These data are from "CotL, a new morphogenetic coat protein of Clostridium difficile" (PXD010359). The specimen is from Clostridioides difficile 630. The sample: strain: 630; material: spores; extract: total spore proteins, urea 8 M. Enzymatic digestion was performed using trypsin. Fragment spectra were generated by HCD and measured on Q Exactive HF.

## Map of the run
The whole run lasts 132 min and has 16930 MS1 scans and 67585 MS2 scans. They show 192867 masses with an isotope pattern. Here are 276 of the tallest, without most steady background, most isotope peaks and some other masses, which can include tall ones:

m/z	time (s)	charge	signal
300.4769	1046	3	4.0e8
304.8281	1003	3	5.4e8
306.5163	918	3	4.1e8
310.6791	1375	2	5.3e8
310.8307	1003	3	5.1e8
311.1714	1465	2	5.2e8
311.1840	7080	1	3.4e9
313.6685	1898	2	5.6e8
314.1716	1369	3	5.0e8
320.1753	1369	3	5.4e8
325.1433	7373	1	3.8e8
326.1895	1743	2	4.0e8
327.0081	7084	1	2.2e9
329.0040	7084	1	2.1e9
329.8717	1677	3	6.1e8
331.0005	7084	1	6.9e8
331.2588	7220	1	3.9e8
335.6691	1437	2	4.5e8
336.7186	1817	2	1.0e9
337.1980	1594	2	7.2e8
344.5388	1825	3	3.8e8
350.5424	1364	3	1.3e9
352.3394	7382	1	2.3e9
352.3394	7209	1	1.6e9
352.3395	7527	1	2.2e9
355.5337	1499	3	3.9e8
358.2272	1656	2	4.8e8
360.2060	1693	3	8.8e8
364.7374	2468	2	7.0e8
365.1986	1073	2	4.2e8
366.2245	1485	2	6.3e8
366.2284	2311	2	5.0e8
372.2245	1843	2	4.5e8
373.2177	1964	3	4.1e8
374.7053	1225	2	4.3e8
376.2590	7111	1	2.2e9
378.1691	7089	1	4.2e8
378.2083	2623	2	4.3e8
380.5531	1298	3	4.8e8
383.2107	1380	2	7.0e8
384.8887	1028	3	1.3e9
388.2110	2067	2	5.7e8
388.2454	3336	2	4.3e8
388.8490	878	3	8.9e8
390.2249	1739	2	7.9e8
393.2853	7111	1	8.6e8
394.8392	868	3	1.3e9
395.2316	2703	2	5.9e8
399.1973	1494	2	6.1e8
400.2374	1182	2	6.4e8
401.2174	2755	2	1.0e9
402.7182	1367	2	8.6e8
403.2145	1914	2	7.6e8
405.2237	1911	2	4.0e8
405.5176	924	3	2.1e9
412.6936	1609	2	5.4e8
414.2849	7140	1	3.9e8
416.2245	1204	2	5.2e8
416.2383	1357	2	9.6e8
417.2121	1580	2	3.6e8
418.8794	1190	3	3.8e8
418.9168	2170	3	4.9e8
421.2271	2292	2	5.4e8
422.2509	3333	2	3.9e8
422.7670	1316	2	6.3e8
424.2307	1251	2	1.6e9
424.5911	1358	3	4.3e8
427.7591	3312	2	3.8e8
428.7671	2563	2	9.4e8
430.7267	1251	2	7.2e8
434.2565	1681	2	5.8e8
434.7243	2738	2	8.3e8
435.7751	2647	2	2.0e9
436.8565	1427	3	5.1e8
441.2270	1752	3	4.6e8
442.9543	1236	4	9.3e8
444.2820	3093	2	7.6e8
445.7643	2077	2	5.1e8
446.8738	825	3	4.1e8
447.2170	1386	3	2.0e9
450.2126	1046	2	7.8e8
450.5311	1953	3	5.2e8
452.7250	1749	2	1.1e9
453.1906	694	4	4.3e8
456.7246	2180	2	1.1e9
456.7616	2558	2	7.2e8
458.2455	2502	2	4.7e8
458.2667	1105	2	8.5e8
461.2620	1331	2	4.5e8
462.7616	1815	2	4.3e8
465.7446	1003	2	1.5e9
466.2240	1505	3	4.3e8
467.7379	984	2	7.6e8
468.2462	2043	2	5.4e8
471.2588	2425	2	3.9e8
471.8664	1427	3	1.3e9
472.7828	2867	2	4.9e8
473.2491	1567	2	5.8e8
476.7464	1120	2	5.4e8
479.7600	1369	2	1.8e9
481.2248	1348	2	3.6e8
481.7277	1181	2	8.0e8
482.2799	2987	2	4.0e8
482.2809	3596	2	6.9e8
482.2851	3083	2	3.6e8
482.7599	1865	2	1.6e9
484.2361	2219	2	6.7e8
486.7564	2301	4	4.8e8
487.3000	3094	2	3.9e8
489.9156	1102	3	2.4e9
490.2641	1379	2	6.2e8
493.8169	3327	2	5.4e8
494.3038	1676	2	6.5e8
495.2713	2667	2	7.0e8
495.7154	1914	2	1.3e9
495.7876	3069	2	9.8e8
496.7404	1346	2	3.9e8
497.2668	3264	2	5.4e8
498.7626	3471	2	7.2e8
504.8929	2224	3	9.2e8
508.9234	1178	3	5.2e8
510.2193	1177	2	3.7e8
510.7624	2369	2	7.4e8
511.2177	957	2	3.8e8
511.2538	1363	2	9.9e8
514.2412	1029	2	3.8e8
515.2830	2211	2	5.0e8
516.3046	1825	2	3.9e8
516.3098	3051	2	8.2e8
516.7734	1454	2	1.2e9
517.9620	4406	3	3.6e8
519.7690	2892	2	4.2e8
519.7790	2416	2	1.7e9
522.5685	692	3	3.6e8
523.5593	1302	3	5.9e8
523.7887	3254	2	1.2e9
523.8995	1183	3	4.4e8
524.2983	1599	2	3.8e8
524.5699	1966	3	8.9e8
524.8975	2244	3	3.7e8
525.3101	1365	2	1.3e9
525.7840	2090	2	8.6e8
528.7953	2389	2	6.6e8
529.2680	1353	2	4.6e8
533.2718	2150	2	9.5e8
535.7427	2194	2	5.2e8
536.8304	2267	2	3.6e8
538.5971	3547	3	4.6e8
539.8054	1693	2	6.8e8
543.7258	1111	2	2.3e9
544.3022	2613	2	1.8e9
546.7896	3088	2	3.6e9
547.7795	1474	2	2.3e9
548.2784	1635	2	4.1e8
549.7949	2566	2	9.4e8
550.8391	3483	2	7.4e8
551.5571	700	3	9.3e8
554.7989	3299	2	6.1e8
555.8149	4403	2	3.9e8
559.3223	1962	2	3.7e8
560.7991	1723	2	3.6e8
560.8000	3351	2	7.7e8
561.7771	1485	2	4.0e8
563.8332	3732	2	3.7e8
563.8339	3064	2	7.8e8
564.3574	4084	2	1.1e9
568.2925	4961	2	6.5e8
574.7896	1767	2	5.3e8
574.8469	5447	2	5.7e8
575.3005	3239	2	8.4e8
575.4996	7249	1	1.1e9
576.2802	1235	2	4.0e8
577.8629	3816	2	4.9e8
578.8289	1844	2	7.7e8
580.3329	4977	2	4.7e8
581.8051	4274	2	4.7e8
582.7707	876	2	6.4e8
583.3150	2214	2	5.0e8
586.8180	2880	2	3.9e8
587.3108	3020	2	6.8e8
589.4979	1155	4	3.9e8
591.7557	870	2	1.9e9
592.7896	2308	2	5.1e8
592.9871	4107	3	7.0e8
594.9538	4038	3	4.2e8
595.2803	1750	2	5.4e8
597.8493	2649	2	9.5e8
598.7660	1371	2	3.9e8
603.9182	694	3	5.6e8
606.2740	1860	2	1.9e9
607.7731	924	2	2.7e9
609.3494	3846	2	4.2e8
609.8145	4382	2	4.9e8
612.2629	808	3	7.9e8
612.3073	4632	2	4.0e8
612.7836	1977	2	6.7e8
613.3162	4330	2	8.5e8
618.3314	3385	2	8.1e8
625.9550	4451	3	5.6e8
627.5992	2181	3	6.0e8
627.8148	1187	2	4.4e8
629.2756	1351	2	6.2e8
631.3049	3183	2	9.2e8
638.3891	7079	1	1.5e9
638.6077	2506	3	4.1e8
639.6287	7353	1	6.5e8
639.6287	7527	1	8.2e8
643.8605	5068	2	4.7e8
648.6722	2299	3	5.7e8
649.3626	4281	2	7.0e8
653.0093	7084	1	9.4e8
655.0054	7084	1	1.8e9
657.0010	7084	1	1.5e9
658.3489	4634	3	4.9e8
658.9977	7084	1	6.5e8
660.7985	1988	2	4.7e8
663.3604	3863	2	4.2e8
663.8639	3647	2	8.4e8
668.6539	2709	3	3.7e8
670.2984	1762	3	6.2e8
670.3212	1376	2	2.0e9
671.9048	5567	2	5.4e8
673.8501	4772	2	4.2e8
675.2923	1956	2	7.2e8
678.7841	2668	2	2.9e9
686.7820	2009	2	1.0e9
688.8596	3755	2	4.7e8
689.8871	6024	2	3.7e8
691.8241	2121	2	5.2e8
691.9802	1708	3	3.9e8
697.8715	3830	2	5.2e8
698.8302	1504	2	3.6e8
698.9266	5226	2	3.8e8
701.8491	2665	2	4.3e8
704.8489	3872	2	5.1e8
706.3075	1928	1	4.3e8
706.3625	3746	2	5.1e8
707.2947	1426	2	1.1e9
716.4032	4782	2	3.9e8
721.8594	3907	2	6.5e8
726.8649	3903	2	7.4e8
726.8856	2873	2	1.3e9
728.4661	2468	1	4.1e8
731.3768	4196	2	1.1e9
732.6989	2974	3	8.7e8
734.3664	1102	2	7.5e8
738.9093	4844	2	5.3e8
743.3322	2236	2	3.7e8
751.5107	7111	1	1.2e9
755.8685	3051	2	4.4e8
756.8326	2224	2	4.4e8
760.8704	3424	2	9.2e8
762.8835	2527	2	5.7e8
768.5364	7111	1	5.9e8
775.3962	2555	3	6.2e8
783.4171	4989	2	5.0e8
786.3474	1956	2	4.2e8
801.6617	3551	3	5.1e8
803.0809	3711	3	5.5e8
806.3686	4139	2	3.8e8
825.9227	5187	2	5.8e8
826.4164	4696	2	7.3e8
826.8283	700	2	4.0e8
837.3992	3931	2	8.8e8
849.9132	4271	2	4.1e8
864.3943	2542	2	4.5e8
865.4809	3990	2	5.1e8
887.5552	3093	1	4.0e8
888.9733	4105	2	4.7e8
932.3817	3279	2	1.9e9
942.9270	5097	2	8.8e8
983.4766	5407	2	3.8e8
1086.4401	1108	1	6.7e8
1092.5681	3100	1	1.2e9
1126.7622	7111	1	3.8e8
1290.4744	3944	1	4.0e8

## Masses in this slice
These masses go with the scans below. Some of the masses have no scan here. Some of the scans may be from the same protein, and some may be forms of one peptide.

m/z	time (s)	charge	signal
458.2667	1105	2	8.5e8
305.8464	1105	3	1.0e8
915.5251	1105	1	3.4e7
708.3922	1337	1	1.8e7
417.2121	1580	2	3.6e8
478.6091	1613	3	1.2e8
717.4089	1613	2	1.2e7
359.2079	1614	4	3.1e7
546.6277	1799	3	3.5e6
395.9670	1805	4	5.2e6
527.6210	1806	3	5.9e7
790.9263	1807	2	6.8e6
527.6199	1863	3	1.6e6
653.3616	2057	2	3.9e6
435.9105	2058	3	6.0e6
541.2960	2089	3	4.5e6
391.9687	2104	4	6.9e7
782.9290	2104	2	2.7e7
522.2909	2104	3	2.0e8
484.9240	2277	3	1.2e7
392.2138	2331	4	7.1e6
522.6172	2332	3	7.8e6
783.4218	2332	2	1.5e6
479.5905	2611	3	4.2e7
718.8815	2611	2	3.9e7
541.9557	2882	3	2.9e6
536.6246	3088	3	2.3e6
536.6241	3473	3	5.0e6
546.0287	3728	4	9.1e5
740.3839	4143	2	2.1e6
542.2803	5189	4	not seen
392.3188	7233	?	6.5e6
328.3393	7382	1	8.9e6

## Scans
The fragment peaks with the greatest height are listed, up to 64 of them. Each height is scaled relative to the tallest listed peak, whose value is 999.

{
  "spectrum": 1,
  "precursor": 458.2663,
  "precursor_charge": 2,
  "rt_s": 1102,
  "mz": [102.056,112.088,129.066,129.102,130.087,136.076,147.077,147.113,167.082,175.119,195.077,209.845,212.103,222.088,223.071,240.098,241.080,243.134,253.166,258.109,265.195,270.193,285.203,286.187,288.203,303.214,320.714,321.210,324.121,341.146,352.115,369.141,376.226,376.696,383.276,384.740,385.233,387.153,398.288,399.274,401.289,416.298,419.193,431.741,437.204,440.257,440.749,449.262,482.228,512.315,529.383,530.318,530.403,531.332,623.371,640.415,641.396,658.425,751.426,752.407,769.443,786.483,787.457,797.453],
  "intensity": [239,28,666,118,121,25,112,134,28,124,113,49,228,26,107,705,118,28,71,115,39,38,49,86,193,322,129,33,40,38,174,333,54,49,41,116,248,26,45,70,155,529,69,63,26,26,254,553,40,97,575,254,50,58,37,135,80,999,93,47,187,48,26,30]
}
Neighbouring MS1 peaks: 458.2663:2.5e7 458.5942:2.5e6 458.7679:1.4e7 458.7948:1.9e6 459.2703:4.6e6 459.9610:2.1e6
Fragment annotation: 147.113 -> y1+, 303.214 -> y2+, 416.298 -> y3+, 529.383 -> y4+, 265.195 -> y4++, 658.425 -> y5+, 786.483 -> y6+, 258.109 -> b2+, 387.153 -> b3+, 129.102 -> y1-H2O+, 130.087 -> y1-NH3+, 285.203 -> y2-H2O+, 286.187 -> y2-NH3+, 398.288 -> y3-H2O+, 399.274 -> y3-NH3+, 640.415 -> y5-H2O+, 641.396 -> y5-NH3+, 320.714 -> y5-H2O++, 384.740 -> y6-H2O++, 385.233 -> y6-NH3++, 240.098 -> b2-H2O+, 241.080 -> b2-NH3+, 369.141 -> b3-H2O+, 482.228 -> b4-H2O+, 102.056 -> a1+, 449.262 -> precursor-H2O++, 243.134 -> internal EL, 270.193 -> internal LR, 383.276 -> internal LLR, 112.088 -> Imm-R-NH3
Ranked matches:
1. EQELLRK (99%)
From: Acyl-CoA dehydrogenase, short-chain specific (acdB, Q188I5)

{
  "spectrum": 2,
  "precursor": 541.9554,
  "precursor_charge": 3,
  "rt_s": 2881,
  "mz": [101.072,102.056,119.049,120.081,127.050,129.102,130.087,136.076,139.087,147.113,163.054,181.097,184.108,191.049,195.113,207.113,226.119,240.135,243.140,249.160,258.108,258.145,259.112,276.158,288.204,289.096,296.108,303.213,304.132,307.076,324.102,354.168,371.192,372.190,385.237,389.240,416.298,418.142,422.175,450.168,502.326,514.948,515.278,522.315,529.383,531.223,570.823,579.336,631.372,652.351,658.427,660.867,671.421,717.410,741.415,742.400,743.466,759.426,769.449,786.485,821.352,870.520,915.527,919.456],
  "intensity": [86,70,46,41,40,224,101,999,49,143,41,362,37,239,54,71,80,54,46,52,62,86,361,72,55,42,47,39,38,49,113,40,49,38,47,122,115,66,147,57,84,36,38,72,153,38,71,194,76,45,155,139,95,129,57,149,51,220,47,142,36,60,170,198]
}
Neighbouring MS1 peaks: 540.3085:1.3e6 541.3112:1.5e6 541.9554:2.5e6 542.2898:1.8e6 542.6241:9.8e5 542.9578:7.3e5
Against scan 1, this peptide measures about 708.33 Da heavier. Shared peaks include scan 1's y1+, y2+, y3+, y4+, y5+ and y6+.
Fragment annotation: 147.113 -> y1+, 303.213 -> y2+, 416.298 -> y3+, 529.383 -> y4+, 658.427 -> y5+, 786.485 -> y6+, 915.527 -> y7+, 522.315 -> y8++, 579.336 -> y9++, 660.867 -> y10++, 717.410 -> y11++, 191.049 -> b1+, 304.132 -> b2+, 129.102 -> y1-H2O+, 130.087 -> y1-NH3+, 385.237 -> y6-NH3++, 570.823 -> y9-NH3++, 652.351 -> y10-NH3++, 240.135 -> b2-CH4SO+, 821.352 -> b6-NH3+, 163.054 -> a1+, 258.108 -> internal EQ, 258.145 -> internal KE, 371.192 -> internal QEL, 372.190 -> internal NKE, 101.072 -> Imm-Q, 102.056 -> Imm-E, 136.076 -> Imm-Y
Ranked matches:
1. [+43.0058]-M[+15.9949]LYNKEQELLRK (90%)
From: Acyl-CoA dehydrogenase, short-chain specific (acdB, Q188I5)

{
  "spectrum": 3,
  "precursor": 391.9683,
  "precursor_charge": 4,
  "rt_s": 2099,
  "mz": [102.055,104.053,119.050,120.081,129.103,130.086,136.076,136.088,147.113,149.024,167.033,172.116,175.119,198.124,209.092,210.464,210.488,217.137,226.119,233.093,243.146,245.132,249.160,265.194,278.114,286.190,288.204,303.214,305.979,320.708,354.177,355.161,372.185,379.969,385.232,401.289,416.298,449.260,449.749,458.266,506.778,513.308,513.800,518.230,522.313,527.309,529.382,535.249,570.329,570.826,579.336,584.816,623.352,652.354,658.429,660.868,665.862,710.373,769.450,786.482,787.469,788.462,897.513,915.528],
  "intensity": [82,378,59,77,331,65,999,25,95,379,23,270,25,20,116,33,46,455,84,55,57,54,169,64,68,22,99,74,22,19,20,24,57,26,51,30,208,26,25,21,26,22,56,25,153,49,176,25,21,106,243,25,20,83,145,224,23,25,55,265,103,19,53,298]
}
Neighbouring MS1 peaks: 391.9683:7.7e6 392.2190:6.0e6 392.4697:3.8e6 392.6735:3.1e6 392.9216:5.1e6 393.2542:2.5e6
Relative to scan 1, the neutral mass is about 649.33 Da heavier. Shared peaks include that scan's y1+, y2+, y3+, y4+, y4++, y5+ and y6+.
Fragment annotation: 147.113 -> y1+, 303.214 -> y2+, 416.298 -> y3+, 529.382 -> y4+, 265.194 -> y4++, 658.429 -> y5+, 786.482 -> y6+, 915.528 -> y7+, 458.266 -> y7++, 522.313 -> y8++, 579.336 -> y9++, 660.868 -> y10++, 245.132 -> b2+, 129.103 -> y1-H2O+, 130.086 -> y1-NH3+, 286.190 -> y2-NH3+, 320.708 -> y5-H2O++, 769.450 -> y6-NH3+, 385.232 -> y6-NH3++, 897.513 -> y7-H2O+, 449.260 -> y7-H2O++, 449.749 -> y7-NH3++, 513.308 -> y8-H2O++, 513.800 -> y8-NH3++, 570.329 -> y9-H2O++, 570.826 -> y9-NH3++, 652.354 -> y10-NH3++, 217.137 -> a2+, 243.146 -> internal NK, 278.114 -> internal YN, 354.177 -> internal NKE-H2O, 372.185 -> internal NKE, 535.249 -> internal YNKE, 102.055 -> Imm-E, 104.053 -> Imm-M, 136.076 -> Imm-Y
Ranked matches:
1. MLYNKEQELLRK (99%)
From: Acyl-CoA dehydrogenase, short-chain specific (acdB, Q188I5)

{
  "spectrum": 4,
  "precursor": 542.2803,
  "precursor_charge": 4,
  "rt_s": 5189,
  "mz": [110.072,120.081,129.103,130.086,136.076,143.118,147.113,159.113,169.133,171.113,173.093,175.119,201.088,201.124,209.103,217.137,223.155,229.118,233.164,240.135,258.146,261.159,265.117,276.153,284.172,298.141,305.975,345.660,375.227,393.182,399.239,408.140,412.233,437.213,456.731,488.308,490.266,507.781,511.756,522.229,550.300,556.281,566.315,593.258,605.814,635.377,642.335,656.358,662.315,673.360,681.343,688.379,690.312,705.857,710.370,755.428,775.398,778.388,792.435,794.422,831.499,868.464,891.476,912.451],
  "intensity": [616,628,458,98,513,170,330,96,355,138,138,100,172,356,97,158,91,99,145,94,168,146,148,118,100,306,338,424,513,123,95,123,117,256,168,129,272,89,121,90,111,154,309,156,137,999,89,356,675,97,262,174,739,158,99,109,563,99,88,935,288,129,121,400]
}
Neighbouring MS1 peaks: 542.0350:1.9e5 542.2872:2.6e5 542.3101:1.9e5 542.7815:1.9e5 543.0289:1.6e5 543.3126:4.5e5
Fragment annotation: 147.113 -> y1+, 393.182 -> y3+, 522.229 -> y4+, 593.258 -> y5+, 690.312 -> y6+, 345.660 -> y6++, 171.113 -> b2+, 688.379 -> b6+, 775.398 -> b7+, 681.343 -> b12++, 129.103 -> y1-H2O+, 130.086 -> y1-NH3+, 507.781 -> b9-H2O++, 143.118 -> a2+, 298.141 -> internal PAE, 120.081 -> Imm-F
Ranked matches:
1. AVRDFVSKELDTLPAEMDK with an M+2 precursor (99%)
From: Acyl-CoA dehydrogenase, short-chain specific (acdB, Q188I5)

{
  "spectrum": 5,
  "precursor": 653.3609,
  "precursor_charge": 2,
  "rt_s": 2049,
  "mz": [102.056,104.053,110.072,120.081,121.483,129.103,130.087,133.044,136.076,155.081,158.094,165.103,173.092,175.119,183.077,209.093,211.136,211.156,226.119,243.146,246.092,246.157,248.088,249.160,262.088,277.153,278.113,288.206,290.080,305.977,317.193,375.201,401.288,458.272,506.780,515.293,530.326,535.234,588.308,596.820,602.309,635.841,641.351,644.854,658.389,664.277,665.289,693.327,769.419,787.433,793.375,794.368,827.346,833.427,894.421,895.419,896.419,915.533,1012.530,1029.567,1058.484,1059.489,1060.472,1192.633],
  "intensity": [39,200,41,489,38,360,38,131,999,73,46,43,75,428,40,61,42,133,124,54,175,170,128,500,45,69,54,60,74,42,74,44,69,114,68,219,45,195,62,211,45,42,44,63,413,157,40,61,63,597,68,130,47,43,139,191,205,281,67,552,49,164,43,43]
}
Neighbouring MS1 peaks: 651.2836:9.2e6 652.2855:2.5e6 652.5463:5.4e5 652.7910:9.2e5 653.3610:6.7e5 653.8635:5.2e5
Fragment annotation: 175.119 -> y1+, 288.206 -> y2+, 401.288 -> y3+, 530.326 -> y4+, 658.389 -> y5+, 787.433 -> y6+, 915.533 -> y7+, 458.272 -> y7++, 1029.567 -> y8+, 515.293 -> y8++, 1192.633 -> y9+, 596.820 -> y9++, 277.153 -> b2+, 158.094 -> y1-NH3+, 641.351 -> y5-NH3+, 769.419 -> y6-H2O+, 1012.530 -> y8-NH3+, 506.780 -> y8-NH3++, 588.308 -> y9-NH3++, 249.160 -> a2+, 644.854 -> precursor-NH3++, 243.146 -> internal NK, 278.113 -> internal YN, 102.056 -> Imm-E, 136.076 -> Imm-Y
Ranked matches:
1. LYNKEQELLR (99%)
From: Acyl-CoA dehydrogenase, short-chain specific (acdB, Q188I5)

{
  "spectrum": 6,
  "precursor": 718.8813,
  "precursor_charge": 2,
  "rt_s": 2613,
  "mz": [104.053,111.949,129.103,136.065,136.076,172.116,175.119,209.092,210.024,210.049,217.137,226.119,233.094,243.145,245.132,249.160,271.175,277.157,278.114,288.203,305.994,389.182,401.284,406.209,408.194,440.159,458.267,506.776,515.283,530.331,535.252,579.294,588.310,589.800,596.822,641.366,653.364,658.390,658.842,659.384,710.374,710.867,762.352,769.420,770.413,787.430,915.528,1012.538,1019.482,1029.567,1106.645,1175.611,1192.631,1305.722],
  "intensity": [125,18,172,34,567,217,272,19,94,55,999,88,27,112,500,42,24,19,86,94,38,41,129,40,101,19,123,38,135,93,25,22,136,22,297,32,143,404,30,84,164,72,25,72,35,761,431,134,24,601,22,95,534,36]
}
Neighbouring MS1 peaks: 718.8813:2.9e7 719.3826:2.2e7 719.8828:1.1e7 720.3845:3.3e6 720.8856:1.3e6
Compared with scan 3, this peptide measures about 128.10 Da lighter. The peaks in common include that scan's b2+. Shifted by that mass: scan 3's y2+ to 175.119 (y1+ here), y3+ to 288.203 (y2+ here), y4+ to 401.284 (y3+ here), y5+ to 530.331 (y4+ here), y6+ to 658.390 (y5+ here).
Fragment annotation: 175.119 -> y1+, 288.203 -> y2+, 401.284 -> y3+, 530.331 -> y4+, 658.390 -> y5+, 787.430 -> y6+, 915.528 -> y7+, 458.267 -> y7++, 1029.567 -> y8+, 515.283 -> y8++, 1192.631 -> y9+, 596.822 -> y9++, 1305.722 -> y10+, 653.364 -> y10++, 245.132 -> b2+, 408.194 -> b3+, 271.175 -> y2-NH3+, 641.366 -> y5-NH3+, 769.420 -> y6-H2O+, 770.413 -> y6-NH3+, 1012.538 -> y8-NH3+, 506.776 -> y8-NH3++, 1175.611 -> y9-NH3+, 588.310 -> y9-NH3++, 762.352 -> b6-NH3+, 217.137 -> a2+, 710.374 -> precursor-NH3++, 243.145 -> internal NK, 249.160 -> internal LY-CO, 277.157 -> internal LY, 278.114 -> internal YN, 406.209 -> internal YNK, 535.252 -> internal YNKE, 104.053 -> Imm-M, 136.076 -> Imm-Y
Ranked matches:
1. MLYNKEQELLR (99%)
From: Acyl-CoA dehydrogenase, short-chain specific (acdB, Q188I5)

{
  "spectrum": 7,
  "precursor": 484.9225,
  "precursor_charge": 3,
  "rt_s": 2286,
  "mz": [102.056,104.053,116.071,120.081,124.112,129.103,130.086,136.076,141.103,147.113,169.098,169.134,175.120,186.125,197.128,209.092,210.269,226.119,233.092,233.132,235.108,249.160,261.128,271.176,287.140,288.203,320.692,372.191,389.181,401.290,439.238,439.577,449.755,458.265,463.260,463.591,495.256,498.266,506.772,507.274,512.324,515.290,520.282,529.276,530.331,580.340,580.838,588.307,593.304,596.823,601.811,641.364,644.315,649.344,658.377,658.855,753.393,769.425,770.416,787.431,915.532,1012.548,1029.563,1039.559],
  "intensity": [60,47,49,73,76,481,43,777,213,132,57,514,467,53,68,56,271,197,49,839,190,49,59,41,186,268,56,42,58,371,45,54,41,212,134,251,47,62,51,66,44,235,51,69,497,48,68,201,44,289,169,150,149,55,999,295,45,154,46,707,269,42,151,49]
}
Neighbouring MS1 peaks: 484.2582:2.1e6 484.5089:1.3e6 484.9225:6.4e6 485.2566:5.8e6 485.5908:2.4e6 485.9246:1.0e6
Compared with scan 6, this peptide measures about 16.00 Da heavier. Shared peaks include scan 6's y3+, y4+, y6+, y7+, y7++, y8+, y8++ and y9++. Shifted by that mass: that scan's b2+ to 261.128.
Fragment annotation: 175.120 -> y1+, 288.203 -> y2+, 401.290 -> y3+, 530.331 -> y4+, 787.431 -> y6+, 915.532 -> y7+, 458.265 -> y7++, 1029.563 -> y8+, 515.290 -> y8++, 596.823 -> y9++, 261.128 -> b2+, 271.176 -> y2-NH3+, 512.324 -> y4-H2O+, 641.364 -> y5-NH3+, 320.692 -> y5-H2O++, 769.425 -> y6-H2O+, 770.416 -> y6-NH3+, 449.755 -> y7-NH3++, 1012.548 -> y8-NH3+, 506.772 -> y8-NH3++, 588.307 -> y9-NH3++, 197.128 -> b2-CH4SO+, 389.181 -> b6-H2O++, 233.132 -> a2+, 463.591 -> precursor-CH4SO+++, 372.191 -> internal NKE, 102.056 -> Imm-E, 104.053 -> Imm-M, 136.076 -> Imm-Y
Ranked matches:
1. M[+15.9949]LYNKEQELLR (99%)
From: Acyl-CoA dehydrogenase, short-chain specific (acdB, Q188I5)

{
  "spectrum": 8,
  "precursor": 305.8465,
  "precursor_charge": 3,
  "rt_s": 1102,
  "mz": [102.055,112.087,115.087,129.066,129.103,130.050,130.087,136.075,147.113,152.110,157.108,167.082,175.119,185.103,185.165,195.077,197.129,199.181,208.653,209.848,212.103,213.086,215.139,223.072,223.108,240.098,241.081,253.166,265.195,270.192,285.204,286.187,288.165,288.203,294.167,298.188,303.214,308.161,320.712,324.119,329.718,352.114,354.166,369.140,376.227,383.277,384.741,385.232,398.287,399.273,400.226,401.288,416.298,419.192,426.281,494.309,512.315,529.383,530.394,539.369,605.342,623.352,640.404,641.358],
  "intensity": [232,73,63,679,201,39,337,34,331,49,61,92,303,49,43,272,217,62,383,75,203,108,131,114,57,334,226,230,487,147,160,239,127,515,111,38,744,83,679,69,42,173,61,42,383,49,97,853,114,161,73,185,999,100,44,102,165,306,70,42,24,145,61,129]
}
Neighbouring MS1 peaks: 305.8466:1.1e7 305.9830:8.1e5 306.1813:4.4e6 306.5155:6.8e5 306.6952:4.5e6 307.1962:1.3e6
The same neutral mass as scan 1, in a different charge state and at about the same time. Shared peaks include scan 1's y1+, y2+, y3+, y4+ and y4++.
Fragment annotation: 147.113 -> y1+, 303.214 -> y2+, 152.110 -> y2++, 416.298 -> y3+, 208.653 -> y3++, 529.383 -> y4+, 265.195 -> y4++, 329.718 -> y5++, 129.103 -> y1-H2O+, 130.087 -> y1-NH3+, 285.204 -> y2-H2O+, 286.187 -> y2-NH3+, 398.287 -> y3-H2O+, 399.273 -> y3-NH3+, 320.712 -> y5-H2O++, 384.741 -> y6-H2O++, 385.232 -> y6-NH3++, 240.098 -> b2-H2O+, 241.081 -> b2-NH3+, 369.140 -> b3-H2O+, 102.055 -> a1+, 270.192 -> internal LR, 383.277 -> internal LLR, 112.087 -> Imm-R-NH3
Ranked matches:
1. EQELLRK (99%)
From: Acyl-CoA dehydrogenase, short-chain specific (acdB, Q188I5)

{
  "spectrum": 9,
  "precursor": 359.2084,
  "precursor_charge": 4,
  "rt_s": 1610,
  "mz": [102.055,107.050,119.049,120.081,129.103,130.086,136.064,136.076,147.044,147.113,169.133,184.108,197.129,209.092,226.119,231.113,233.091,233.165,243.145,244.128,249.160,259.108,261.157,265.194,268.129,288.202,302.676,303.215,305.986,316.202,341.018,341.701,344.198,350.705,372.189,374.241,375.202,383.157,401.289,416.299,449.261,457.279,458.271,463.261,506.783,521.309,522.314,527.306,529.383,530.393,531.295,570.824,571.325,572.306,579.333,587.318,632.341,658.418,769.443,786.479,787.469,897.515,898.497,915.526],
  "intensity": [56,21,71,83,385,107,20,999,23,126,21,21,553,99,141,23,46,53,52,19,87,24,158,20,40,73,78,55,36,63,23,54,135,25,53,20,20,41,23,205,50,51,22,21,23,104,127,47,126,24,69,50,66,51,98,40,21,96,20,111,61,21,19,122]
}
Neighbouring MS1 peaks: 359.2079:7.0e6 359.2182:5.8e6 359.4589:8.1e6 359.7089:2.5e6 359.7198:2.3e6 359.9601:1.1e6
Against scan 5, the neutral mass is about 128.10 Da heavier. Shifted by that mass: scan 5's y1+ to 303.215 (y2+ here), y2+ to 416.299 (y3+ here), y3+ to 529.383 (y4+ here), y4+ to 658.418 (y5+ here), y5+ to 786.479 (y6+ here).
Fragment annotation: 147.113 -> y1+, 303.215 -> y2+, 416.299 -> y3+, 529.383 -> y4+, 265.194 -> y4++, 658.418 -> y5+, 786.479 -> y6+, 915.526 -> y7+, 458.271 -> y7++, 522.314 -> y8++, 579.333 -> y9++, 129.103 -> y1-H2O+, 130.086 -> y1-NH3+, 897.515 -> y7-H2O+, 898.497 -> y7-NH3+, 449.261 -> y7-H2O++, 570.824 -> y9-NH3++, 249.160 -> a2+, 243.145 -> internal NK, 372.189 -> internal NKE, 102.055 -> Imm-E, 136.076 -> Imm-Y, 571.325 -> y9-NH3++ 13C
Ranked matches:
1. LYNKEQELLRK (99%)
From: Acyl-CoA dehydrogenase, short-chain specific (acdB, Q188I5)

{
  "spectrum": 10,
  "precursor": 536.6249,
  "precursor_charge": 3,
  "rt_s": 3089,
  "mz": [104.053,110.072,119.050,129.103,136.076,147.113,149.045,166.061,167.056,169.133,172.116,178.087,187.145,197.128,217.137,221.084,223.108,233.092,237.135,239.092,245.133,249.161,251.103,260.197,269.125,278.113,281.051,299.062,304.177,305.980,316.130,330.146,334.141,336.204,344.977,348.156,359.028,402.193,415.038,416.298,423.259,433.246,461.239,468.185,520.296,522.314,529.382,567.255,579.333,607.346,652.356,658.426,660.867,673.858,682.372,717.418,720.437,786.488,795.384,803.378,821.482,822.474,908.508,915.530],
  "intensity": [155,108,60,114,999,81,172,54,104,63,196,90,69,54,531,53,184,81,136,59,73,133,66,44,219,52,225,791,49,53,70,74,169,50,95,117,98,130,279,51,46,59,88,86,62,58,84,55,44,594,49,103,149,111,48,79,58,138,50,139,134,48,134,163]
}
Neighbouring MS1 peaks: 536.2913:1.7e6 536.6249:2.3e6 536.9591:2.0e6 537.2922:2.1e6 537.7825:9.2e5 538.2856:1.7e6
Fragment annotation: -
Ranked matches: none found

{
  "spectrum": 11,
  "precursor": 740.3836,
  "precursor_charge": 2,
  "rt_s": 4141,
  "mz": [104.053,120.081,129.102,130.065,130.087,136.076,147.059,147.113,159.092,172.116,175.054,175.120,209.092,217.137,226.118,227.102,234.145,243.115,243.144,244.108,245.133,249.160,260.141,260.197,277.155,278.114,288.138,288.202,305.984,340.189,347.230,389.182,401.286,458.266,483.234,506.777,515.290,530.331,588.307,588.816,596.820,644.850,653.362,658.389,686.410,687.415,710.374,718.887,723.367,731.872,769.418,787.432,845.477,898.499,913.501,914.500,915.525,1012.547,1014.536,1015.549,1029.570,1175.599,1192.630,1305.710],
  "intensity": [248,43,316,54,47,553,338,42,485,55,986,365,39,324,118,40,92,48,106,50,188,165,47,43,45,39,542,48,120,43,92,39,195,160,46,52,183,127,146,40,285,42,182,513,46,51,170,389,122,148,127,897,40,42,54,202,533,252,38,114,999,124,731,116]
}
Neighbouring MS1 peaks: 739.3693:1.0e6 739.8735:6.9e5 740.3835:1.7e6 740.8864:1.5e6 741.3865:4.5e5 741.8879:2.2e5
Relative to scan 6, the neutral mass is about 43.00 Da heavier. The peaks in common include scan 6's y7+, y7++, y8+, y8++, y9+, y9++, y10+ and y10++. Shifted by that mass: scan 6's b2+ to 288.138.
Fragment annotation: 175.120 -> y1+, 288.202 -> y2+, 401.286 -> y3+, 530.331 -> y4+, 658.389 -> y5+, 787.432 -> y6+, 915.525 -> y7+, 458.266 -> y7++, 1029.570 -> y8+, 515.290 -> y8++, 1192.630 -> y9+, 596.820 -> y9++, 1305.710 -> y10+, 653.362 -> y10++, 175.054 -> b1+, 288.138 -> b2+, 769.418 -> y6-H2O+, 898.499 -> y7-NH3+, 1012.547 -> y8-NH3+, 506.777 -> y8-NH3++, 1175.599 -> y9-NH3+, 588.307 -> y9-NH3++, 644.850 -> y10-NH3++, 147.059 -> a1+, 260.141 -> a2+, 731.872 -> precursor-NH3++, 243.144 -> internal NK, 249.160 -> internal LY-CO, 277.155 -> internal LY, 278.114 -> internal YN, 104.053 -> Imm-M, 136.076 -> Imm-Y
Ranked matches:
1. [+43.0058]-MLYNKEQELLR (90%)
From: Acyl-CoA dehydrogenase, short-chain specific (acdB, Q188I5)

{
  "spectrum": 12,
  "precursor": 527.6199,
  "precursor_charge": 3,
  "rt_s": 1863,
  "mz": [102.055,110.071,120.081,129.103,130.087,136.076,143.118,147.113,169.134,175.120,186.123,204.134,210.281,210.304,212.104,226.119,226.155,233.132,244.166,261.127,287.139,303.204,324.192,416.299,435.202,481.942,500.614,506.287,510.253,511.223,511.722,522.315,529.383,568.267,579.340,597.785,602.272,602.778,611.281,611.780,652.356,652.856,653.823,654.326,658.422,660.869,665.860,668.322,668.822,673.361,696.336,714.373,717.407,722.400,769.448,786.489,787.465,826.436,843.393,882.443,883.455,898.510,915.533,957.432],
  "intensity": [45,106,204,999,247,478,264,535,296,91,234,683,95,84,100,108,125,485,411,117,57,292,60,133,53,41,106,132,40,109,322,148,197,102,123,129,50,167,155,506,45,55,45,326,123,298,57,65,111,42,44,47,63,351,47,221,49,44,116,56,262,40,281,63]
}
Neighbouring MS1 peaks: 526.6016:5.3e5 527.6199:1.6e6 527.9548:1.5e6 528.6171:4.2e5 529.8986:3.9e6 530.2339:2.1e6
Relative to scan 3, the neutral mass is about 15.99 Da heavier. The peaks in common include that scan's y3+, y4+, y5+, y6+, y7+, y8++, y9++ and y10++. Shifted by that mass: scan 3's b2+ to 261.127.
Fragment annotation: 147.113 -> y1+, 416.299 -> y3+, 529.383 -> y4+, 658.422 -> y5+, 786.489 -> y6+, 915.533 -> y7+, 522.315 -> y8++, 579.340 -> y9++, 660.869 -> y10++, 717.407 -> y11++, 261.127 -> b2+, 129.103 -> y1-H2O+, 130.087 -> y1-NH3+, 898.510 -> y7-NH3+, 652.356 -> y10-NH3++, 233.132 -> a2+, 506.287 -> precursor-CH4SO+++, 102.055 -> Imm-E, 136.076 -> Imm-Y, 652.856 -> y10-NH3++ 13C
Ranked matches:
1. M[+15.9949]LYNKEQELLRK (99%)
From: Acyl-CoA dehydrogenase, short-chain specific (acdB, Q188I5)

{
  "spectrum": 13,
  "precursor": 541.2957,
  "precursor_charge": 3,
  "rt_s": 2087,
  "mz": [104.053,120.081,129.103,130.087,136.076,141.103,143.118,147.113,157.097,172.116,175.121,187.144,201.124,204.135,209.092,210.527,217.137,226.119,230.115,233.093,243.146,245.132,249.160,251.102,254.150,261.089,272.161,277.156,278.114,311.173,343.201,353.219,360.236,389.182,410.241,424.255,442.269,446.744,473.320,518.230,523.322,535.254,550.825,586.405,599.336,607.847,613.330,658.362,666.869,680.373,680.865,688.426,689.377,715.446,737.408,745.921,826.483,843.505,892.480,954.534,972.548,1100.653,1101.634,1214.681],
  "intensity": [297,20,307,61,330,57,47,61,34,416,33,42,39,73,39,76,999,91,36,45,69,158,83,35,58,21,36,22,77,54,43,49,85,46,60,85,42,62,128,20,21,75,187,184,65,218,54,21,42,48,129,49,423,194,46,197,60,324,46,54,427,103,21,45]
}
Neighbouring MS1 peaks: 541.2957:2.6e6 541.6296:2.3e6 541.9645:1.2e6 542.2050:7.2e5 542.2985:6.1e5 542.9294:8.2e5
Fragment annotation: -
Ranked matches: no reliable match

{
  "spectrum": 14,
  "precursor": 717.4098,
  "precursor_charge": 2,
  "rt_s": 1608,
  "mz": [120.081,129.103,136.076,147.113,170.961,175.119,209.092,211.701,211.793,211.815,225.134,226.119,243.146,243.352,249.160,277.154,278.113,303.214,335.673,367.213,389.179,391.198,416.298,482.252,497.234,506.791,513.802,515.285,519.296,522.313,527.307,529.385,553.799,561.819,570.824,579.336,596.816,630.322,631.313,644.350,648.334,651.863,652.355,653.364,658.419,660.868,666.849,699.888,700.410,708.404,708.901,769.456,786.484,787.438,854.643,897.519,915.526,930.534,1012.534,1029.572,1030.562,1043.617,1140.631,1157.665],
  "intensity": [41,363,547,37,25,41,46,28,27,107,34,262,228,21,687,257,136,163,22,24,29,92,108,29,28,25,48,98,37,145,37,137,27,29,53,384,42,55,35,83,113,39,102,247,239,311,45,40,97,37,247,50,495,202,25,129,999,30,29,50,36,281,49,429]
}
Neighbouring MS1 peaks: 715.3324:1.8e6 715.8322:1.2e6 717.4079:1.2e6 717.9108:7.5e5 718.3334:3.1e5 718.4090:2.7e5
The same neutral mass as scan 9, in a different charge state and at about the same time. The peaks in common include scan 9's y2+, y3+, y4+, y5+, y6+, y7+, y8++ and y9++.
Fragment annotation: 147.113 -> y1+, 303.214 -> y2+, 416.298 -> y3+, 529.385 -> y4+, 658.419 -> y5+, 786.484 -> y6+, 915.526 -> y7+, 1043.617 -> y8+, 522.313 -> y8++, 1157.665 -> y9+, 579.336 -> y9++, 660.868 -> y10++, 277.154 -> b2+, 391.198 -> b3+, 519.296 -> b4+, 648.334 -> b5+, 644.350 -> b10++, 129.103 -> y1-H2O+, 769.456 -> y6-NH3+, 897.519 -> y7-H2O+, 513.802 -> y8-NH3++, 1140.631 -> y9-NH3+, 570.824 -> y9-NH3++, 651.863 -> y10-H2O++, 652.355 -> y10-NH3++, 630.322 -> b5-H2O+, 631.313 -> b5-NH3+, 249.160 -> a2+, 708.404 -> precursor-H2O++, 708.901 -> precursor-NH3++, 243.146 -> internal NK, 278.113 -> internal YN, 136.076 -> Imm-Y
Ranked matches:
1. LYNKEQELLRK (99%)
From: Acyl-CoA dehydrogenase, short-chain specific (acdB, Q188I5)

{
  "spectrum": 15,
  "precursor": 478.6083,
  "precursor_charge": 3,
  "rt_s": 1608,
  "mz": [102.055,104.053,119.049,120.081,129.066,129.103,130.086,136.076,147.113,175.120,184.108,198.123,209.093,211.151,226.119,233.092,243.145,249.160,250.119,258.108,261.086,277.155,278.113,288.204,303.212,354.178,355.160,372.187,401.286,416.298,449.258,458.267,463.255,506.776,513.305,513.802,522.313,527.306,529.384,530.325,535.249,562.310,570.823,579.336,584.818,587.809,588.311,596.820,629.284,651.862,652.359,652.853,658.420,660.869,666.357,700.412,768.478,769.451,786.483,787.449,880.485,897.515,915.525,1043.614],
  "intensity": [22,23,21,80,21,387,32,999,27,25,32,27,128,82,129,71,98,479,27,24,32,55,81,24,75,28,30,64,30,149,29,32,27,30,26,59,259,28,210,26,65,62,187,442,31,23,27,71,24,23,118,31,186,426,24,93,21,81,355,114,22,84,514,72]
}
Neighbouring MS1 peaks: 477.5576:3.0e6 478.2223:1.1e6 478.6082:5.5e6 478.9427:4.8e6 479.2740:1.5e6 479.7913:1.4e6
The same neutral mass as scan 9, at another charge and at about the same time. Shared peaks include scan 9's y3+, y4+, y5+, y6+, y7+, y7++, y8++ and y9++.
Fragment annotation: 147.113 -> y1+, 303.212 -> y2+, 416.298 -> y3+, 529.384 -> y4+, 658.420 -> y5+, 786.483 -> y6+, 915.525 -> y7+, 458.267 -> y7++, 1043.614 -> y8+, 522.313 -> y8++, 579.336 -> y9++, 660.869 -> y10++, 277.155 -> b2+, 129.103 -> y1-H2O+, 130.086 -> y1-NH3+, 768.478 -> y6-H2O+, 769.451 -> y6-NH3+, 897.515 -> y7-H2O+, 449.258 -> y7-H2O++, 513.305 -> y8-H2O++, 513.802 -> y8-NH3++, 570.823 -> y9-NH3++, 651.862 -> y10-H2O++, 652.359 -> y10-NH3++, 249.160 -> a2+, 243.145 -> internal NK, 250.119 -> internal YN-CO, 258.108 -> internal EQ, 278.113 -> internal YN, 354.178 -> internal NKE-H2O, 372.187 -> internal NKE, 535.249 -> internal YNKE, 102.055 -> Imm-E, 136.076 -> Imm-Y
Ranked matches:
1. LYNKEQELLRK (99%)
From: Acyl-CoA dehydrogenase, short-chain specific (acdB, Q188I5)

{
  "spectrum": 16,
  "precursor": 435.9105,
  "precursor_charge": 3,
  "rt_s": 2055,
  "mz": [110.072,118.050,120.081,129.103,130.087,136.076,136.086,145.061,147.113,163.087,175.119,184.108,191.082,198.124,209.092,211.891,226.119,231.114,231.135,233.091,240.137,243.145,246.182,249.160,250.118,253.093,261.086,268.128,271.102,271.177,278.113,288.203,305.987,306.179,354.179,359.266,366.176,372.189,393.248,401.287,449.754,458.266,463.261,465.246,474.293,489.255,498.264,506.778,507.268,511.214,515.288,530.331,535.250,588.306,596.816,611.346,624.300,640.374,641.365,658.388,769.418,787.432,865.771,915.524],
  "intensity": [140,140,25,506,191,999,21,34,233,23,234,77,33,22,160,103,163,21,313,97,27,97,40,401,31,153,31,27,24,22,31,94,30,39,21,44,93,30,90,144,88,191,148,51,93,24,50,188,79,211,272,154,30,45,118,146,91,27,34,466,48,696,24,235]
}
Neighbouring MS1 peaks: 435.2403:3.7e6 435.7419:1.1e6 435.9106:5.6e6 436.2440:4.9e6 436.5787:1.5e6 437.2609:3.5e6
Same neutral mass as scan 5, in a different charge state and at about the same time. The peaks in common include scan 5's y3+, y4+, y5+, y6+, y7+, y7++, y8++ and y9++.
Fragment annotation: 175.119 -> y1+, 288.203 -> y2+, 401.287 -> y3+, 530.331 -> y4+, 658.388 -> y5+, 787.432 -> y6+, 915.524 -> y7+, 458.266 -> y7++, 515.288 -> y8++, 596.816 -> y9++, 271.177 -> y2-NH3+, 640.374 -> y5-H2O+, 641.365 -> y5-NH3+, 769.418 -> y6-H2O+, 449.754 -> y7-NH3++, 506.778 -> y8-NH3++, 588.306 -> y9-NH3++, 249.160 -> a2+, 243.145 -> internal NK, 250.118 -> internal YN-CO, 278.113 -> internal YN, 354.179 -> internal NKE-H2O, 372.189 -> internal NKE, 535.250 -> internal YNKE, 136.076 -> Imm-Y
Ranked matches:
1. LYNKEQELLR (99%)
From: Acyl-CoA dehydrogenase, short-chain specific (acdB, Q188I5)

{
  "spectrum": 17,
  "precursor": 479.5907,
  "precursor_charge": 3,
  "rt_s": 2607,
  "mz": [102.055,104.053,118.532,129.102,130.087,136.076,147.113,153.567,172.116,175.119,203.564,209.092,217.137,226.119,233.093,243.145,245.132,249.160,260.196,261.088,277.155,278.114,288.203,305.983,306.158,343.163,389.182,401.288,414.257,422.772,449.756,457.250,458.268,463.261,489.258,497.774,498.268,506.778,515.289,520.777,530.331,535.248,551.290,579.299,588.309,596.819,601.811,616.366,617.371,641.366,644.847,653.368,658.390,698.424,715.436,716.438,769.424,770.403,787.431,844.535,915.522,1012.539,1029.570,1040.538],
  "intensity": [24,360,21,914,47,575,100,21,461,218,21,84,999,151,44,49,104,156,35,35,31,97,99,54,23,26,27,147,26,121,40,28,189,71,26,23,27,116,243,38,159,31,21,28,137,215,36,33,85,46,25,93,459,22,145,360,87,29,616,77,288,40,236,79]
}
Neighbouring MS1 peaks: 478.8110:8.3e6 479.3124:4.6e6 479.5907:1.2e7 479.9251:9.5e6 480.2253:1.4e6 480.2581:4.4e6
Same neutral mass as scan 6, in a different charge state and at about the same time. The peaks in common include that scan's y5+, y6+, y7+, y7++, y8+, y8++, y9++ and y10++.
Fragment annotation: 175.119 -> y1+, 288.203 -> y2+, 401.288 -> y3+, 530.331 -> y4+, 658.390 -> y5+, 787.431 -> y6+, 915.522 -> y7+, 458.268 -> y7++, 1029.570 -> y8+, 515.289 -> y8++, 596.819 -> y9++, 653.368 -> y10++, 245.132 -> b2+, 641.366 -> y5-NH3+, 769.424 -> y6-H2O+, 770.403 -> y6-NH3+, 449.756 -> y7-NH3++, 1012.539 -> y8-NH3+, 506.778 -> y8-NH3++, 588.309 -> y9-NH3++, 644.847 -> y10-NH3++, 217.137 -> a2+, 243.145 -> internal NK, 249.160 -> internal LY-CO, 277.155 -> internal LY, 278.114 -> internal YN, 535.248 -> internal YNKE, 102.055 -> Imm-E, 104.053 -> Imm-M, 136.076 -> Imm-Y
Ranked matches:
1. MLYNKEQELLR (99%)
From: Acyl-CoA dehydrogenase, short-chain specific (acdB, Q188I5)

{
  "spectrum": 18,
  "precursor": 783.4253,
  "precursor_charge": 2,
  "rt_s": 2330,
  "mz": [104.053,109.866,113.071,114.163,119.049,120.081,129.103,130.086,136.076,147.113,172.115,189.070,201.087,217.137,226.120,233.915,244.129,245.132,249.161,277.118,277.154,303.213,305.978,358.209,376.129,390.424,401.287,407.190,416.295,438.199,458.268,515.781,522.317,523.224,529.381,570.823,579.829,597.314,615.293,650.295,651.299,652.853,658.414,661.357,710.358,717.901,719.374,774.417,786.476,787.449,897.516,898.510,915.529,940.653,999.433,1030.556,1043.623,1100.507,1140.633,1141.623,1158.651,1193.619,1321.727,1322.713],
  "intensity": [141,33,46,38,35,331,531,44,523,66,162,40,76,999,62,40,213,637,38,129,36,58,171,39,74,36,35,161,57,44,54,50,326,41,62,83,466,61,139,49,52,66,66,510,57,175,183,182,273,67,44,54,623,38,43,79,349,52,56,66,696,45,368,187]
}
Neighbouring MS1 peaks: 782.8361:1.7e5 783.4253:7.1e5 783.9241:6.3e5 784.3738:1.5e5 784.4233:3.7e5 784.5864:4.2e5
Relative to scan 3, this peptide measures about 0.99 Da heavier. Recurring here: that scan's y2+, y3+, y4+, y5+, y6+, y7+, y7++ and y8++. Shifted by that mass, divided by the ion's charge: that scan's y9++ to 579.829, y10++ to 661.357.
Fragment annotation: 147.113 -> y1+, 303.213 -> y2+, 416.295 -> y3+, 529.381 -> y4+, 658.414 -> y5+, 786.476 -> y6+, 915.529 -> y7+, 458.268 -> y7++, 1043.623 -> y8+, 522.317 -> y8++, 1158.651 -> y9+, 579.829 -> y9++, 1321.727 -> y10+, 661.357 -> y10++, 717.901 -> y11++, 245.132 -> b2+, 523.224 -> b4+, 710.358 -> b11++, 129.103 -> y1-H2O+, 130.086 -> y1-NH3+, 897.516 -> y7-H2O+, 898.510 -> y7-NH3+, 1140.633 -> y9-H2O+, 1141.623 -> y9-NH3+, 570.823 -> y9-H2O++, 652.853 -> y10-NH3++, 217.137 -> a2+, 774.417 -> precursor-H2O++, 244.129 -> internal N[+0.9840]K, 249.161 -> internal LY-CO, 277.154 -> internal LY, 407.190 -> internal YN[+0.9840]K, 104.053 -> Imm-M, 136.076 -> Imm-Y
Ranked matches:
1. MLYN[+0.9840]KEQELLRK (99%)
From: Acyl-CoA dehydrogenase, short-chain specific (acdB, Q188I5)

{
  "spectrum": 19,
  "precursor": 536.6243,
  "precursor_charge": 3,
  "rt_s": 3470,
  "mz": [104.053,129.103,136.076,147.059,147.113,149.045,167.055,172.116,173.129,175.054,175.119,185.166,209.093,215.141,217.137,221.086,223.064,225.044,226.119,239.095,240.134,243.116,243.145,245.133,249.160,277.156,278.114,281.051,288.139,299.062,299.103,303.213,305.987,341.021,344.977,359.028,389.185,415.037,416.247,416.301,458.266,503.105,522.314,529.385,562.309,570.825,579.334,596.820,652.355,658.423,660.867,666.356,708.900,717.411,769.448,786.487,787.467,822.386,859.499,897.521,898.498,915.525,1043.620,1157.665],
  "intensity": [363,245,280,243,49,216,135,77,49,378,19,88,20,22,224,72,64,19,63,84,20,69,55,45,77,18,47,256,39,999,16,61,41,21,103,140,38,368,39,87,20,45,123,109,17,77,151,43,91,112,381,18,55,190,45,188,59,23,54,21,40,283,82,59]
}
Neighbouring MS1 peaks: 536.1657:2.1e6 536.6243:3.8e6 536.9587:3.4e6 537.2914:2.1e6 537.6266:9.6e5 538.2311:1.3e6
Relative to scan 2, this peptide measures about 15.99 Da lighter. Recurring here: scan 2's y4+, y5+, y6+, y7+, y8++, y9++, y10++ and y11++. Moved by the same mass: scan 2's b1+ to 175.054, b2+ to 288.139.
Fragment annotation: 147.113 -> y1+, 303.213 -> y2+, 416.301 -> y3+, 529.385 -> y4+, 658.423 -> y5+, 786.487 -> y6+, 915.525 -> y7+, 458.266 -> y7++, 1043.620 -> y8+, 522.314 -> y8++, 1157.665 -> y9+, 579.334 -> y9++, 660.867 -> y10++, 717.411 -> y11++, 175.054 -> b1+, 288.139 -> b2+, 822.386 -> b6+, 129.103 -> y1-H2O+, 769.448 -> y6-NH3+, 897.521 -> y7-H2O+, 898.498 -> y7-NH3+, 570.825 -> y9-NH3++, 652.355 -> y10-NH3++, 708.900 -> y11-NH3++, 147.059 -> a1+, 243.145 -> internal NK, 249.160 -> internal LY-CO, 277.156 -> internal LY, 278.114 -> internal YN, 104.053 -> Imm-M, 136.076 -> Imm-Y
Ranked matches:
1. [+43.0058]-MLYNKEQELLRK (90%)
From: Acyl-CoA dehydrogenase, short-chain specific (acdB, Q188I5)

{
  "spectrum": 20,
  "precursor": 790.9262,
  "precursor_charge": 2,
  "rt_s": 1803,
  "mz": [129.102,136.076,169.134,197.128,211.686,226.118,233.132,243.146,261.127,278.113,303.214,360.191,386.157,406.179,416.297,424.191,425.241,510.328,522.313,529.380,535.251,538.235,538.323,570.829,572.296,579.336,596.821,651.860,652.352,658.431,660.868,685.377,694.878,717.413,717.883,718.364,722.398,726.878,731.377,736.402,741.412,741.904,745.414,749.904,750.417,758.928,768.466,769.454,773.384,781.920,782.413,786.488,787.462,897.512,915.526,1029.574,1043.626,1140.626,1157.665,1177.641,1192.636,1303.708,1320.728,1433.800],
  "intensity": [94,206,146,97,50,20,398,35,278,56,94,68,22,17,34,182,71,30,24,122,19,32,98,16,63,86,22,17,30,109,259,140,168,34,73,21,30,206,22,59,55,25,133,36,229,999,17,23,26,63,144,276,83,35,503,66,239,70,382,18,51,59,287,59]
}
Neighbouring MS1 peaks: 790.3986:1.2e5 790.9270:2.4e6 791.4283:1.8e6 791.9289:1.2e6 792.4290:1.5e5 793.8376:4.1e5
Same neutral mass as scan 12, at another charge. Shared peaks include scan 12's y4+, y5+, y6+, y7+, y8++, y9++, y10++ and y11++.
Fragment annotation: 303.214 -> y2+, 416.297 -> y3+, 529.380 -> y4+, 658.431 -> y5+, 786.488 -> y6+, 915.526 -> y7+, 1043.626 -> y8+, 522.313 -> y8++, 1157.665 -> y9+, 579.336 -> y9++, 1320.728 -> y10+, 660.868 -> y10++, 1433.800 -> y11+, 717.413 -> y11++, 261.127 -> b2+, 424.191 -> b3+, 538.235 -> b4+, 717.883 -> b11++, 129.102 -> y1-H2O+, 768.466 -> y6-H2O+, 769.454 -> y6-NH3+, 897.512 -> y7-H2O+, 1140.626 -> y9-NH3+, 570.829 -> y9-NH3++, 1303.708 -> y10-NH3+, 651.860 -> y10-H2O++, 652.352 -> y10-NH3++, 197.128 -> b2-CH4SO+, 360.191 -> b3-CH4SO+, 406.179 -> b3-H2O+, 731.377 -> b6-CH4SO+, 233.132 -> a2+, 758.928 -> precursor-CH4SO++, 781.920 -> precursor-H2O++, 782.413 -> precursor-NH3++, 243.146 -> internal NK, 278.113 -> internal YN, 535.251 -> internal YNKE, 136.076 -> Imm-Y
Ranked matches:
1. M[+15.9949]LYNKEQELLRK (99%)
From: Acyl-CoA dehydrogenase, short-chain specific (acdB, Q188I5)

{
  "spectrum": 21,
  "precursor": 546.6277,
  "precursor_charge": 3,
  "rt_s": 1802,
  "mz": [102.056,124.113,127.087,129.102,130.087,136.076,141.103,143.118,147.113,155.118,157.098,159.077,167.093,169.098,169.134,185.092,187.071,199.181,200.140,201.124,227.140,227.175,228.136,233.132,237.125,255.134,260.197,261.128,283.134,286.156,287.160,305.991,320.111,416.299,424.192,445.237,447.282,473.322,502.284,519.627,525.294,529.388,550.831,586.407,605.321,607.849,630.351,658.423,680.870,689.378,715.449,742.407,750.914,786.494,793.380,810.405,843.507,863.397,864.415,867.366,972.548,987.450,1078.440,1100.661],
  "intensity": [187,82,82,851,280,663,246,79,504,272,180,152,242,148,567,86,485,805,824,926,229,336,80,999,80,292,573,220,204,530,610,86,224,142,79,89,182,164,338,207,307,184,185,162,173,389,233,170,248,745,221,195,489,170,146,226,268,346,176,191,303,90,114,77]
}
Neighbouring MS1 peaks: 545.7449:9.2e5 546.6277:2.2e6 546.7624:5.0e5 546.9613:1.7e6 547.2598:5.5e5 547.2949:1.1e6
Relative to scan 12, the neutral mass is about 57.02 Da heavier. Recurring here: scan 12's b2+, y1+, y3+ and y4+. Moved by the same mass, divided by the ion's charge: scan 12's y5+ to 715.449, y6+ to 843.507, y7+ to 972.548, y8++ to 550.831, y9++ to 607.849.
Fragment annotation: 147.113 -> y1+, 416.299 -> y3+, 529.388 -> y4+, 715.449 -> y5+, 843.507 -> y6+, 972.548 -> y7+, 1100.661 -> y8+, 550.831 -> y8++, 607.849 -> y9++, 689.378 -> y10++, 261.128 -> b2+, 424.192 -> b3+, 129.102 -> y1-H2O+, 130.087 -> y1-NH3+, 200.140 -> y3-NH3++, 680.870 -> y10-NH3++, 233.132 -> a2+, 525.294 -> precursor-CH4SO+++, 102.056 -> Imm-E, 136.076 -> Imm-Y
Ranked matches:
1. M[+15.9949]LYNKEQE[+57.0215]LLRK (55%)
2. M[+15.9949]LYNKE[+57.0215]QELLRK (10%)
From: Acyl-CoA dehydrogenase, short-chain specific (acdB, Q188I5), if the peptide is right

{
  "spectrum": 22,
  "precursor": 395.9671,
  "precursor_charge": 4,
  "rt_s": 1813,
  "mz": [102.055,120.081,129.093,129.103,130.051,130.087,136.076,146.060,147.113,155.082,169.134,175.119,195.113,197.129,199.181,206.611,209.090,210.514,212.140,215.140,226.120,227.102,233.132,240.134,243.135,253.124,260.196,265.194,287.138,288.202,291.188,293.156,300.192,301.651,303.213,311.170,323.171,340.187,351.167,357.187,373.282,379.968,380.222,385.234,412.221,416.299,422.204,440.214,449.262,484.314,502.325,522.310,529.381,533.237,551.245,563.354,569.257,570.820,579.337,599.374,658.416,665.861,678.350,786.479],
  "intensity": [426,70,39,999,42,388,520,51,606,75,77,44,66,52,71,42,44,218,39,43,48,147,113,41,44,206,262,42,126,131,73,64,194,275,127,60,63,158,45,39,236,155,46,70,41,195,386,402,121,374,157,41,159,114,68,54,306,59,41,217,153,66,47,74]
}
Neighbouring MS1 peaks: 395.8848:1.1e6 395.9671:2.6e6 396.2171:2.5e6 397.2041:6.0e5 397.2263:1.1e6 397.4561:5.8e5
The same neutral mass as scan 12, in a different charge state. Recurring here: that scan's y1+, y3+, y4+, y5+, y6+, y8++ and y9++.
Fragment annotation: 147.113 -> y1+, 303.213 -> y2+, 416.299 -> y3+, 529.381 -> y4+, 265.194 -> y4++, 658.416 -> y5+, 786.479 -> y6+, 522.310 -> y8++, 579.337 -> y9++, 129.103 -> y1-H2O+, 130.087 -> y1-NH3+, 385.234 -> y6-NH3++, 449.262 -> y7-H2O++, 570.820 -> y9-NH3++, 197.129 -> b2-CH4SO+, 233.132 -> a2+, 379.968 -> precursor-CH4SO++++, 102.055 -> Imm-E, 136.076 -> Imm-Y, 380.222 -> precursor-CH4SO++++ 13C
Ranked matches:
1. M[+15.9949]LYNKEQELLRK (99%)
From: Acyl-CoA dehydrogenase, short-chain specific (acdB, Q188I5)

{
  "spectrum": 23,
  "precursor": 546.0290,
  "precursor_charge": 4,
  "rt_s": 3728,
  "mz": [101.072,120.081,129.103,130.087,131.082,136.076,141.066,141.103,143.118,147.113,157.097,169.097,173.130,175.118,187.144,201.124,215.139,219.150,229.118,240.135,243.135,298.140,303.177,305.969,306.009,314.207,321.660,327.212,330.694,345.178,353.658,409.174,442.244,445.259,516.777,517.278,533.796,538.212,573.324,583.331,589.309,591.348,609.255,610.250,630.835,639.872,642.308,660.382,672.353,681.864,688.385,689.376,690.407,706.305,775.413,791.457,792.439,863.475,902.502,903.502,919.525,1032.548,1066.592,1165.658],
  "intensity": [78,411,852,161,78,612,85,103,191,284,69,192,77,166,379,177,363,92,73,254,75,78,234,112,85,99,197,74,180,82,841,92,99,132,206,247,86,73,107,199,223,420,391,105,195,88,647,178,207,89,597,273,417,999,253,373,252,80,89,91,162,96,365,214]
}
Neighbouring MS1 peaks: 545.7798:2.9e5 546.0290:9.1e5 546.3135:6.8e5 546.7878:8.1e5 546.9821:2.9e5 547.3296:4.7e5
Fragment annotation: 147.113 -> y1+, 409.174 -> y3+, 538.212 -> y4+, 609.255 -> y5+, 706.305 -> y6+, 353.658 -> y6++, 327.212 -> b3+, 442.244 -> b4+, 589.309 -> b5+, 688.385 -> b6+, 775.413 -> b7+, 903.502 -> b8+, 1032.548 -> b9+, 516.777 -> b9++, 573.324 -> b10++, 630.835 -> b11++, 129.103 -> y1-H2O+, 130.087 -> y1-NH3+, 345.178 -> y3-CH4SO+, 642.308 -> y6-CH4SO+, 321.660 -> y6-CH4SO++, 672.353 -> b12-H2O++, 143.118 -> a2+, 660.382 -> a6+, 298.140 -> internal PAE, 120.081 -> Imm-F, 517.278 -> b9++ 13C
Ranked matches:
1. AVRDFVSKELDTLPAEM[+15.9949]DK with an M+1 precursor (99%)
From: Acyl-CoA dehydrogenase, short-chain specific (acdB, Q188I5)

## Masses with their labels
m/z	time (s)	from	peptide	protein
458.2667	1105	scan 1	EQELLRK	acdB
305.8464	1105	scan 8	EQELLRK	acdB
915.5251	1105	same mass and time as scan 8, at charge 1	EQELLRK	acdB
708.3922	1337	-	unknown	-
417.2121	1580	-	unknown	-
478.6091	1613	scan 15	LYNKEQELLRK	acdB
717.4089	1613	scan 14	LYNKEQELLRK	acdB
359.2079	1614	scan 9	LYNKEQELLRK	acdB
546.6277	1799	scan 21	M[+15.9949]LYNKEQE[+57.0215]LLRK (uncertain)	acdB, if the peptide is right
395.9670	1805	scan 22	M[+15.9949]LYNKEQELLRK	acdB
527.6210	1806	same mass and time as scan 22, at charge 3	M[+15.9949]LYNKEQELLRK	acdB
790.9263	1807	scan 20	M[+15.9949]LYNKEQELLRK	acdB
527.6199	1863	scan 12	M[+15.9949]LYNKEQELLRK	acdB
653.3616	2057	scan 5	LYNKEQELLR	acdB
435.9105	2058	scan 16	LYNKEQELLR	acdB
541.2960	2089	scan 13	unknown	-
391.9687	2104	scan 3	MLYNKEQELLRK	acdB
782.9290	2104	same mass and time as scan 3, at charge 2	MLYNKEQELLRK	acdB
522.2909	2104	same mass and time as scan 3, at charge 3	MLYNKEQELLRK	acdB
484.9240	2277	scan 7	M[+15.9949]LYNKEQELLR	acdB
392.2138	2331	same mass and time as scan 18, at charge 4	MLYN[+0.9840]KEQELLRK	acdB
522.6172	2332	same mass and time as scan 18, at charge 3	MLYN[+0.9840]KEQELLRK	acdB
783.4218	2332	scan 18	MLYN[+0.9840]KEQELLRK	acdB
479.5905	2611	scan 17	MLYNKEQELLR	acdB
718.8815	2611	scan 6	MLYNKEQELLR	acdB
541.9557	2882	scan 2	[+43.0058]-M[+15.9949]LYNKEQELLRK	acdB
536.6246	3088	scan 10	unknown	-
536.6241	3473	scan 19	[+43.0058]-MLYNKEQELLRK	acdB
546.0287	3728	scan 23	AVRDFVSKELDTLPAEM[+15.9949]DK with an M+1 precursor	acdB
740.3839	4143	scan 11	[+43.0058]-MLYNKEQELLR	acdB
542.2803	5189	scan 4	AVRDFVSKELDTLPAEMDK with an M+2 precursor	acdB
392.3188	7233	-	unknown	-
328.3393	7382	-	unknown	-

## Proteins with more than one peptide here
- Scans 1, 2, 3, 4, 5, 6, 7, 8, 9, 11, 12, 14, 15, 16, 17, 18, 19, 20, 22 and 23: 6 peptides of Acyl-CoA dehydrogenase, short-chain specific (acdB, Q188I5). These scans cover residues 1-31 of its 377 residues. Scan 21 may belong here too.